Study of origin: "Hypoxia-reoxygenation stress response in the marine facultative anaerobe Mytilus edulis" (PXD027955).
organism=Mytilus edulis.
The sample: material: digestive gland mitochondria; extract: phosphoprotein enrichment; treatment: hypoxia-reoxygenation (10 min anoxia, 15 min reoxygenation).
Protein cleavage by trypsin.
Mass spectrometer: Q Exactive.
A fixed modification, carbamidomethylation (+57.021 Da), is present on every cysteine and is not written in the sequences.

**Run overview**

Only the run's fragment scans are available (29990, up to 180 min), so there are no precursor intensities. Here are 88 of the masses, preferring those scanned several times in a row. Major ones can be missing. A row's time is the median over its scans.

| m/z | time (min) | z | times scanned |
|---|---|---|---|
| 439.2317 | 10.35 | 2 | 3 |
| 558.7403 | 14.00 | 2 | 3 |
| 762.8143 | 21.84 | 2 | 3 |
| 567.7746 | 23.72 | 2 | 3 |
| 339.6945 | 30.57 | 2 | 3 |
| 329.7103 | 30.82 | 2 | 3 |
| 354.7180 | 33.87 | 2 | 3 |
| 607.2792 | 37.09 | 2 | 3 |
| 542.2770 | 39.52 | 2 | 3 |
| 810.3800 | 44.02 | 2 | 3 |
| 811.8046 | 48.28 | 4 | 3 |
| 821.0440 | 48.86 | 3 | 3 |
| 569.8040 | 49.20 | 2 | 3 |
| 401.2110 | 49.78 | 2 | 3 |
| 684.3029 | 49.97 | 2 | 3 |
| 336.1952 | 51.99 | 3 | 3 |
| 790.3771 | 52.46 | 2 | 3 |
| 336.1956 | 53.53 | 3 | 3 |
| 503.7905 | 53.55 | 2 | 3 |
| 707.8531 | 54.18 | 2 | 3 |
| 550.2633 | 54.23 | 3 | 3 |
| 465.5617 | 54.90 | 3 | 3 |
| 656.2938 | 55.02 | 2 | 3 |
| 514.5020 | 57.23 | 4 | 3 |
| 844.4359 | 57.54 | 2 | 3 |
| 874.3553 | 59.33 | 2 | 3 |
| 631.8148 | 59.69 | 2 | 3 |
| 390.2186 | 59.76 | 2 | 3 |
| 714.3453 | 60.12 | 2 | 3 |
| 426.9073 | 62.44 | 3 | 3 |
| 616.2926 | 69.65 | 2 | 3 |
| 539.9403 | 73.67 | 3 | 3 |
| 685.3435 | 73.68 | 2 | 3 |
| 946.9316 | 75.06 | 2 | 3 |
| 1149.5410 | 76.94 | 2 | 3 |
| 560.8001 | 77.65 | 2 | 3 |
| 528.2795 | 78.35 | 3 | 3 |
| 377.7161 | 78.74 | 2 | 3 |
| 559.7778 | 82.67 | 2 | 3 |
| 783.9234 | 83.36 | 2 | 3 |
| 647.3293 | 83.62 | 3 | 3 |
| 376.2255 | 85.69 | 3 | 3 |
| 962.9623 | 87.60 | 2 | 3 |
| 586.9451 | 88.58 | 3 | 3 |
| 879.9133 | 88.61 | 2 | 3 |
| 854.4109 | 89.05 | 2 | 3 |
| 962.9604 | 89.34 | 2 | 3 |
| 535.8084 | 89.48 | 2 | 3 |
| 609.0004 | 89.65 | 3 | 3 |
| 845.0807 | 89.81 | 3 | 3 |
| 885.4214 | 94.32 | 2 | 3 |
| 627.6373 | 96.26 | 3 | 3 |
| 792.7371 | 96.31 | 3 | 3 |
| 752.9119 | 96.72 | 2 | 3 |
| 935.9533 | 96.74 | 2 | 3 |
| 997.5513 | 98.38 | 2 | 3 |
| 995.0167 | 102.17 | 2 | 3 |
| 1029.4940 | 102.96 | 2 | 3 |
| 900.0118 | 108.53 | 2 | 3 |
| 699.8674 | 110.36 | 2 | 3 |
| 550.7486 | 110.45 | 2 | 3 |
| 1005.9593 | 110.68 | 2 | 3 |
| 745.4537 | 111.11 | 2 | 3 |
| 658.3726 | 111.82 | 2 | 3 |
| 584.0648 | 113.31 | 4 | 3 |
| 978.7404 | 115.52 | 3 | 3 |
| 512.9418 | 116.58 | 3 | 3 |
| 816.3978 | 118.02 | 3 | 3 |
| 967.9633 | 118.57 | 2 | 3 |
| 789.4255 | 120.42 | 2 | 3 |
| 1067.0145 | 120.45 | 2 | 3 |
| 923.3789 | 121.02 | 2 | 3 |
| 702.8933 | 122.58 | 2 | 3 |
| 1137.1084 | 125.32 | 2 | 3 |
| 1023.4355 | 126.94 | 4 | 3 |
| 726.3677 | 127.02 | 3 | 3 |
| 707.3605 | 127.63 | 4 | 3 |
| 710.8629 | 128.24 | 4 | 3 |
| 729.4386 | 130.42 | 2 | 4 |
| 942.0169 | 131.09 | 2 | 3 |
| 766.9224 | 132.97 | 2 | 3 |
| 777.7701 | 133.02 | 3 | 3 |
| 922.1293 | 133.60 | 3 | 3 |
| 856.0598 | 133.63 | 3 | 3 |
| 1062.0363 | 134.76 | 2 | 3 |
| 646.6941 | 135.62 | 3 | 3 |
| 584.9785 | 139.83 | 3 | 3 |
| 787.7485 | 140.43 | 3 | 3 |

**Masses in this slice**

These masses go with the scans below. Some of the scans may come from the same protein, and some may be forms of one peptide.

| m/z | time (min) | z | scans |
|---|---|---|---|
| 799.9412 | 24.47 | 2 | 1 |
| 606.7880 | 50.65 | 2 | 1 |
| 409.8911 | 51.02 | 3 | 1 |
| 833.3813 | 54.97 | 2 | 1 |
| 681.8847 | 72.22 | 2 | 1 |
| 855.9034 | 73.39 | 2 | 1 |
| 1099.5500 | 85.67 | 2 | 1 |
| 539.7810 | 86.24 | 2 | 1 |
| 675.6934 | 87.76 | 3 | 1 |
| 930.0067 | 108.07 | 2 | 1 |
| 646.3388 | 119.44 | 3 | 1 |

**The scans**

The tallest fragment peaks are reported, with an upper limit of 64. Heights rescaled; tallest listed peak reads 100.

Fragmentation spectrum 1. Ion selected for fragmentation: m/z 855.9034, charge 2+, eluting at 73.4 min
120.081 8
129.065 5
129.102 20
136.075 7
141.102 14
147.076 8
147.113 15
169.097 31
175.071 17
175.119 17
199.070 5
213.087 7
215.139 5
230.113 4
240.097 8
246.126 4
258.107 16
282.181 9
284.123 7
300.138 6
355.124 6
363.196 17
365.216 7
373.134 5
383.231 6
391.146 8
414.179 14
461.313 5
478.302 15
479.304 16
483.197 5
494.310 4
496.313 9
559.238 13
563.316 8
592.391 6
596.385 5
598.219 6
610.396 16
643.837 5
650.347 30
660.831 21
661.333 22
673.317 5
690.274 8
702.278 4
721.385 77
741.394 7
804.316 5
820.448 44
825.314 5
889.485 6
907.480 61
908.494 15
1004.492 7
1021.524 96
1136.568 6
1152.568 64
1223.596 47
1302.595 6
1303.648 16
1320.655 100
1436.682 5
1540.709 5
Proposed sequence: SSTDPAMNSVASSLSTR [99%]
Source protein: von Willebrand factor A domain-containing protein 8 (MEDL_28533, A0A8S3S2G1)
Explained peaks:
  141.10 internal PA-CO
  147.08 a2
  169.10 internal PA
  175.07 b2
  175.12 y1
  213.09 internal DP
  258.11 b3-H2O
  284.12 internal DPA
  300.14 internal PAM
  363.20 y3
  373.13 b4-H2O
  391.15 b4
  414.18 internal PAMN
  559.24 b6
  563.32 y5
  650.35 y6
  660.83 y13++
  661.33 y13++ 13C
  690.27 b7
  721.39 y7
  804.32 b8
  820.45 y8
  889.49 y9-H2O
  907.48 y9
  1004.49 y10-NH3
  1021.52 y10
  1152.57 y11
  1223.60 y12
  1303.65 y13-NH3
  1320.66 y13

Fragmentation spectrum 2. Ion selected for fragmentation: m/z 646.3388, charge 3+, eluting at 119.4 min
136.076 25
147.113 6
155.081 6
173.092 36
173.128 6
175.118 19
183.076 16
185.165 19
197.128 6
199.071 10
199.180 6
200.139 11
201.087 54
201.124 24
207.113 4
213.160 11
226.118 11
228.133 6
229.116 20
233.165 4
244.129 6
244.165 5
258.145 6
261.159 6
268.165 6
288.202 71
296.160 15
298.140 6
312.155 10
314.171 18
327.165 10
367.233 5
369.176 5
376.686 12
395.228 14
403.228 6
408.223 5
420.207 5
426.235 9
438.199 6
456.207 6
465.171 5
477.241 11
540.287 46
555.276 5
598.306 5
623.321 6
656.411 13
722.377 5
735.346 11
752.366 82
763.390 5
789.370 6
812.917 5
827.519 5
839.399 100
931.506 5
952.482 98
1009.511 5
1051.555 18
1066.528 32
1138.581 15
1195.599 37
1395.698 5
Proposed sequence: EALVESLGSVLSPDHDLR [99%]
Source protein: IPO9 (MEDL_45274, A0A8S3TUW0)
Explained peaks:
  173.09 a2
  173.13 internal SL-CO
  175.12 y1
  183.08 b2-H2O
  185.17 internal LV-CO
  201.09 b2
  201.12 internal SL
  213.16 internal LV
  226.12 internal GSV-H2O
  229.12 internal VE
  244.13 internal GSV
  258.15 internal SLG
  288.20 y2
  296.16 b3-H2O
  314.17 b3
  376.69 y6++
  395.23 b4-H2O
  403.23 y3
  420.21 y7++
  465.17 internal PDHD
  540.29 y4
  598.31 y11++
  735.35 y6-NH3
  752.37 y6
  839.40 y7
  952.48 y8
  1051.56 y9
  1138.58 y10
  1195.60 y11

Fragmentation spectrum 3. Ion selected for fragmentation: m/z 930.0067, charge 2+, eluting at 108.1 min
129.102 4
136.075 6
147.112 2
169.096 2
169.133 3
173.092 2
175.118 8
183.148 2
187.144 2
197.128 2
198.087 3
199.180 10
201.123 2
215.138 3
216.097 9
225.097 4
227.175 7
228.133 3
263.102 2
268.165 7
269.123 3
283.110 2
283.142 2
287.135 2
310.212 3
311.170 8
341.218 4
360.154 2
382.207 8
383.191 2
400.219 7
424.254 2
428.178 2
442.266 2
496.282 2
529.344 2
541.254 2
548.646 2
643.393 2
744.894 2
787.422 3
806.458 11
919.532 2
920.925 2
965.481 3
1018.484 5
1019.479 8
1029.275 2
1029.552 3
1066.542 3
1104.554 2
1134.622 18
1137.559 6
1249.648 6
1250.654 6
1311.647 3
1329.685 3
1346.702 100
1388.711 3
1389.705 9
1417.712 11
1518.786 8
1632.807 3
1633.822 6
Proposed sequence: ILNTAPDTNIYNLIQR [99%]
Source protein: von Willebrand factor A domain-containing protein 8 (MEDL_28533, A0A8S3S2G1)
Explained peaks:
  136.08 Y immonium
  169.10 internal AP
  173.09 internal TA
  175.12 y1
  198.09 internal NT-H2O
  199.18 a2
  216.10 internal NT
  227.18 b2
  228.13 internal LN
  269.12 internal NTA-H2O
  287.14 internal NTA
  341.22 b3
  400.22 internal LNTA
  424.25 b4-H2O
  428.18 internal PDTN
  442.27 b4
  529.34 y4
  643.39 y5
  919.53 y7
  1134.62 y9
  1249.65 y10
  1250.65 y10 13C
  1329.69 y11-NH3
  1346.70 y11
  1518.79 y13

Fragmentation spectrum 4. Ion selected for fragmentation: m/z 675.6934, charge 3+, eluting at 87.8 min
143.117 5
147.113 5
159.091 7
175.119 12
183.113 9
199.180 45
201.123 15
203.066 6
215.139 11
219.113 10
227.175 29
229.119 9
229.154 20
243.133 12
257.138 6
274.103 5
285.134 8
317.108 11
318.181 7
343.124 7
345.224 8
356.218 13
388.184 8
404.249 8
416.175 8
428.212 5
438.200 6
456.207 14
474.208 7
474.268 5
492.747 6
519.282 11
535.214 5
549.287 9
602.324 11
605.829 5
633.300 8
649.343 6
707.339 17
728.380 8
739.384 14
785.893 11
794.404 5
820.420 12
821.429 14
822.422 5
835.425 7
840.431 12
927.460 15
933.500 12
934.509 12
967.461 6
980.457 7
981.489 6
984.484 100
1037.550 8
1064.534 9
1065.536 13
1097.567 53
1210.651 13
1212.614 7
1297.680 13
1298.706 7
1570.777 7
Proposed sequence: ILEVN[Deamidated]GTSLIGSTHQEAVR [95%]
Source protein: SCRIB (MEDL_5101, A0A8S3Q6B9)
Explained peaks:
  175.12 y1
  183.11 internal SL-H2O
  199.18 a2
  201.12 internal SL
  215.14 internal LE-CO
  227.18 b2
  229.12 internal EV
  243.13 internal LE
  274.10 internal N[Deamidated]GT
  345.22 y3
  356.22 b3
  428.21 internal QEAV
  474.27 y4
  492.75 y9++
  549.29 y10++
  602.32 y5
  605.83 y11++
  649.34 y12++
  728.38 b7
  739.38 y6
  785.89 y15++
  822.42 y7-H2O
  835.43 y16++
  840.43 y7
  927.46 y8
  967.46 y9-NH3
  984.48 y9
  1097.57 y10
  1210.65 y11
  1297.68 y12
  1570.78 y15

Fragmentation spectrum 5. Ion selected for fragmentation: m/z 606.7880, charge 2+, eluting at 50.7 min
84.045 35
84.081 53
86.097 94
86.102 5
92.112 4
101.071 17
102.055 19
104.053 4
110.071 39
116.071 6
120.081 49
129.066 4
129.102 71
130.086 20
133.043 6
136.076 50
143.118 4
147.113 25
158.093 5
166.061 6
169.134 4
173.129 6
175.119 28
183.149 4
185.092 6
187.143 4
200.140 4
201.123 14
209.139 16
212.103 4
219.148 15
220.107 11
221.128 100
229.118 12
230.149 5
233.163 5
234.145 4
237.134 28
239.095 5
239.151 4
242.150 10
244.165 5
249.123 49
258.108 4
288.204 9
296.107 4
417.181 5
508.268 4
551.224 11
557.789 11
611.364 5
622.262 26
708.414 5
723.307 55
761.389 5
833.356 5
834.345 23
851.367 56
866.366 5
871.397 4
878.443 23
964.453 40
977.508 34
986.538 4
Proposed sequence: TFIQTAECSR [99%]
Source protein: Conserved oligomeric Golgi complex subunit 8 (MEDL_22691, A0A8S3RPK9)
Explained peaks:
  84.05 E-H2O immonium
  86.10 L/I immonium
  101.07 Q immonium
  102.06 E immonium
  120.08 F immonium
  133.04 C(cam) immonium
  158.09 y1-NH3
  175.12 y1
  221.13 a2
  242.15 internal IQ
  249.12 b2
  417.18 y7-H2O++
  551.22 y4
  622.26 y5
  723.31 y6
  833.36 y7-H2O
  834.35 y7-NH3
  851.37 y7
  964.45 y8

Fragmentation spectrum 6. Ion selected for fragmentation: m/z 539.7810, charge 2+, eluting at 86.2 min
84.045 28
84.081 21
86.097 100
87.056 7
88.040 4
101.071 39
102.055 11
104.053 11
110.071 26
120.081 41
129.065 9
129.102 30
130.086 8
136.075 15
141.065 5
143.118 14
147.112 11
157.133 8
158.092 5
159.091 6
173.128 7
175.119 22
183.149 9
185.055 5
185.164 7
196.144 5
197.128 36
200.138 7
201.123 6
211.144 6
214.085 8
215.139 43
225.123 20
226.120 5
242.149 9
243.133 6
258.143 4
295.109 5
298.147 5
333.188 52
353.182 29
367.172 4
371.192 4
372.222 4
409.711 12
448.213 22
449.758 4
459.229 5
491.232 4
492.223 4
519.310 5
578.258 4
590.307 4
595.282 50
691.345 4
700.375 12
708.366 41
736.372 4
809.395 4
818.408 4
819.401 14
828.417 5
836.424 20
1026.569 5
Proposed sequence: ELQLFDGTR [99%]
Source protein: von Willebrand factor A domain-containing protein 8 (MEDL_28533, A0A8S3S2G1)
Explained peaks:
  84.05 E-H2O immonium
  86.10 L/I immonium
  88.04 D immonium
  101.07 Q immonium
  102.06 a1
  120.08 F immonium
  158.09 y1-NH3
  175.12 y1
  215.14 a2
  225.12 b2-H2O
  242.15 internal LQ
  243.13 b2
  298.15 y5++
  333.19 y3
  353.18 b3-H2O
  371.19 b3
  409.71 y7-H2O++
  448.21 y4
  578.26 y5-NH3
  595.28 y5
  691.35 y6-NH3
  708.37 y6
  818.41 y7-H2O
  819.40 y7-NH3
  836.42 y7

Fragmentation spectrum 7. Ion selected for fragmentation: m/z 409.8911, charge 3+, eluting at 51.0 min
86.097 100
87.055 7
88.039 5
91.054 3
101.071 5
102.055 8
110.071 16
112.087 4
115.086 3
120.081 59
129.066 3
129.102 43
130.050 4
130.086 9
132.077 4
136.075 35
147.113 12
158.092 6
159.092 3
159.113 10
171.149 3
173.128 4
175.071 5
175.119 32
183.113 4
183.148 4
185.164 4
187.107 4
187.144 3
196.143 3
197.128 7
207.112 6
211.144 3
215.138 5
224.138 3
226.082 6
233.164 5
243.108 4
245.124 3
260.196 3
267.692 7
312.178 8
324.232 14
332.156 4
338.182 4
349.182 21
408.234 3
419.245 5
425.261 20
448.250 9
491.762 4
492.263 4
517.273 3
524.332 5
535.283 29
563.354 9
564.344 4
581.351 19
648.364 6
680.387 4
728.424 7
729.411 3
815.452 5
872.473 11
Proposed sequence: INQGSFGVLHR [99%]
Source protein: von Willebrand factor A domain-containing protein 8 (MEDL_28533, A0A8S3S2G1)
Explained peaks:
  86.10 L/I immonium
  87.06 N immonium
  101.07 Q immonium
  110.07 H immonium
  112.09 R-NH3 immonium
  120.08 F immonium
  158.09 y1-NH3
  175.12 y1
  243.11 internal NQ
  312.18 y2
  338.18 b3-H2O
  425.26 y3
  491.76 y9-H2O++
  492.26 y9-H2O++ 13C
  524.33 y4
  581.35 y5
  728.42 y6
  815.45 y7
  872.47 y8

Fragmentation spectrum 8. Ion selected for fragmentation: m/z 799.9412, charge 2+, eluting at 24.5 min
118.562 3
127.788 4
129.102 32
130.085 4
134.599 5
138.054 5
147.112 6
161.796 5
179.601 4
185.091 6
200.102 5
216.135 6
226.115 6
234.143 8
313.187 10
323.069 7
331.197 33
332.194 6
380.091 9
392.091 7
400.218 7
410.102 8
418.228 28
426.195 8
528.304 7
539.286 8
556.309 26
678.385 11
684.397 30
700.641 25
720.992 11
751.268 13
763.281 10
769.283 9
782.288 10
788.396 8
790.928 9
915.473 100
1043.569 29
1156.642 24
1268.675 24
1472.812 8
Proposed sequence: KDAQIKPGTEISPSK [99%]
Source protein: SCRIB (MEDL_5101, A0A8S3Q6B9)
Explained peaks:
  129.10 y1-H2O
  130.09 y1-NH3
  147.11 y1
  185.09 internal SP
  200.10 internal AQ
  216.14 a2
  226.12 b2-H2O
  234.14 y2
  313.19 y3-H2O
  331.20 y3
  400.22 y4-H2O
  418.23 y4
  426.20 b4-NH3
  539.29 b5-NH3
  556.31 b5
  678.39 y13++
  684.40 b6
  790.93 parent-H2O++
  915.47 y9
  1043.57 y10
  1156.64 y11
  1268.68 b12

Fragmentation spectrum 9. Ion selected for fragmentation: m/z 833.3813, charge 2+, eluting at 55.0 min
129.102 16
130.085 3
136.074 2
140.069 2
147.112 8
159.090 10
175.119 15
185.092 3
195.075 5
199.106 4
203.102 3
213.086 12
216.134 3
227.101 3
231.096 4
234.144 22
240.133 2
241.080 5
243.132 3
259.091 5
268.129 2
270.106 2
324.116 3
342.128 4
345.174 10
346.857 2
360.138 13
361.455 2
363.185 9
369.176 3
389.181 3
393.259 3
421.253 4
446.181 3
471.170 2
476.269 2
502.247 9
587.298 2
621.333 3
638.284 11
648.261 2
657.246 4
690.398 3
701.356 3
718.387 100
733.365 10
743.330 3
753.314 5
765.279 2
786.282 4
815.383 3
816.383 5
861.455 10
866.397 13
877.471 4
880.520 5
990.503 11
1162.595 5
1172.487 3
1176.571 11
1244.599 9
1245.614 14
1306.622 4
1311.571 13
Proposed sequence: ETEEWEKEQLESK as its M+1 isotope [90%]
Source protein: SCRIB (MEDL_5101, A0A8S3Q6B9)
Explained peaks:
  129.10 y1-H2O
  130.09 y1-NH3
  147.11 y1
  159.09 W immonium
  203.10 a2
  213.09 b2-H2O
  216.13 y2-H2O
  231.10 b2
  234.14 y2
  342.13 b3-H2O
  345.17 y3-H2O
  360.14 b3
  363.19 y3
  471.17 b4-H2O
  476.27 y4
  587.30 y5-NH3
  657.25 b5-H2O
  733.37 y6
  786.28 b6-H2O
  861.46 y7
  990.50 y8
  1176.57 y9

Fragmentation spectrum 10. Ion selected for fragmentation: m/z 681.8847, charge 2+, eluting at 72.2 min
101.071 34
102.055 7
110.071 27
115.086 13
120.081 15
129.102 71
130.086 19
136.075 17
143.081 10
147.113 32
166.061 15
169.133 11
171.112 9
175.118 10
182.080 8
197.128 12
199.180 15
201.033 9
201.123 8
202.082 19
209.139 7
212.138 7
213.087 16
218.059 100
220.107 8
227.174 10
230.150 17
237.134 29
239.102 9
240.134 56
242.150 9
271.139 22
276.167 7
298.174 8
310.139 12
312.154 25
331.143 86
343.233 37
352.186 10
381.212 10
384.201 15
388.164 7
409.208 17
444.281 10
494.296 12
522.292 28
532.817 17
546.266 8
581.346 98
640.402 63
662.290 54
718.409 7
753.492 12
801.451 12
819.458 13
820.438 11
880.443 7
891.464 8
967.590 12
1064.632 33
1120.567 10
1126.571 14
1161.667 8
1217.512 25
Proposed sequence: SNPPDVIPVTPVK [99%]
Source protein: SCRIB (MEDL_5101, A0A8S3Q6B9)
Explained peaks:
  129.10 y1-H2O
  130.09 y1-NH3
  147.11 y1
  202.08 b2
  271.14 a3
  298.17 internal PVT
  310.14 internal PPD
  312.15 internal PDV
  343.23 y3
  409.21 internal PPDV
  444.28 y4
  494.30 internal PVTPV
  522.29 internal PPDVI
  532.82 y10++
  581.35 y11++
  640.40 y6
  753.49 y7
  1064.63 y10

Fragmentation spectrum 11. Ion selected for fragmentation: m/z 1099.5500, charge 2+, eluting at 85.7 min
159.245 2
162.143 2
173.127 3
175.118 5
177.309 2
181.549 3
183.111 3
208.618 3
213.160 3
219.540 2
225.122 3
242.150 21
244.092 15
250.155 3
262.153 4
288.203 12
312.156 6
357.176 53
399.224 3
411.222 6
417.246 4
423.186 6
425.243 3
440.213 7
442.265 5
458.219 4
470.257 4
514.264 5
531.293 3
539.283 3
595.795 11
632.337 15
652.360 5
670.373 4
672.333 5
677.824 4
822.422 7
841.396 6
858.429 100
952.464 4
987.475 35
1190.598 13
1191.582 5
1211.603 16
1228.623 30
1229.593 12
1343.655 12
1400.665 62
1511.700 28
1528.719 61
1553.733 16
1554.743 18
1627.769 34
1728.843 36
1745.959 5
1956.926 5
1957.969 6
Proposed sequence: LQDITVQGDQIEPETNEIR [99%]
Source protein: IPO9 (MEDL_45274, A0A8S3TUW0)
Explained peaks:
  175.12 y1
  225.12 b2-NH3
  242.15 b2
  244.09 internal QD
  288.20 y2
  357.18 b3
  417.25 y3
  442.27 a4
  470.26 b4
  514.26 y4-NH3
  531.29 y4
  632.34 y5
  652.36 b6-H2O
  670.37 b6
  672.33 y11++
  841.40 y7-NH3
  858.43 y7
  952.46 b9-H2O
  987.48 y8
  1211.60 b11
  1228.62 y10
  1343.66 y11
  1400.67 y12
  1511.70 y13-NH3
  1528.72 y13
  1627.77 y14
  1728.84 y15
  1956.93 y17

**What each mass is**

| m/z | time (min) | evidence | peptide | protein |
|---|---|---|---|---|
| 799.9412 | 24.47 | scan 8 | KDAQIKPGTEISPSK | SCRIB (A0A8S3Q6B9) |
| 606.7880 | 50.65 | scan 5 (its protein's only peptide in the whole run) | TFIQTAECSR | Conserved oligomeric Golgi complex subunit 8 (A0A8S3RPK9) (rests on one peptide) |
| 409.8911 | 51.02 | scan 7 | INQGSFGVLHR | von Willebrand factor A domain-containing protein 8 (A0A8S3S2G1) |
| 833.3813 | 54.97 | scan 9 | ETEEWEKEQLESK as its M+1 isotope | SCRIB (A0A8S3Q6B9) |
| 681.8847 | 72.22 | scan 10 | SNPPDVIPVTPVK | SCRIB (A0A8S3Q6B9) |
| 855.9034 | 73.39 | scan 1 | SSTDPAMNSVASSLSTR | von Willebrand factor A domain-containing protein 8 (A0A8S3S2G1) |
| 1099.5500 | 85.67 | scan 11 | LQDITVQGDQIEPETNEIR | IPO9 (A0A8S3TUW0) |
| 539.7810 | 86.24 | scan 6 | ELQLFDGTR | von Willebrand factor A domain-containing protein 8 (A0A8S3S2G1) |
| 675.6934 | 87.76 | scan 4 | ILEVN[Deamidated]GTSLIGSTHQEAVR | SCRIB (A0A8S3Q6B9) |
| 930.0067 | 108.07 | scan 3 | ILNTAPDTNIYNLIQR | von Willebrand factor A domain-containing protein 8 (A0A8S3S2G1) |
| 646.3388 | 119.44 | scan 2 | EALVESLGSVLSPDHDLR | IPO9 (A0A8S3TUW0) |

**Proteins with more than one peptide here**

- Scans 1, 3, 6 and 7: 4 peptides of von Willebrand factor A domain-containing protein 8 (MEDL_28533, A0A8S3S2G1). These scans cover residues 309-324, 497-507, 513-521 and 620-636 of its 1779 residues.
- Scans 2 and 11: 2 peptides of IPO9 (MEDL_45274, A0A8S3TUW0). These scans cover residues 12-29 and 866-884 of its 1032 residues.
- Scans 4, 8, 9 and 10: 4 peptides of SCRIB (MEDL_5101, A0A8S3Q6B9). These scans cover residues 1176-1194, 1259-1271, 1276-1290 and 1315-1327 of its 1751 residues.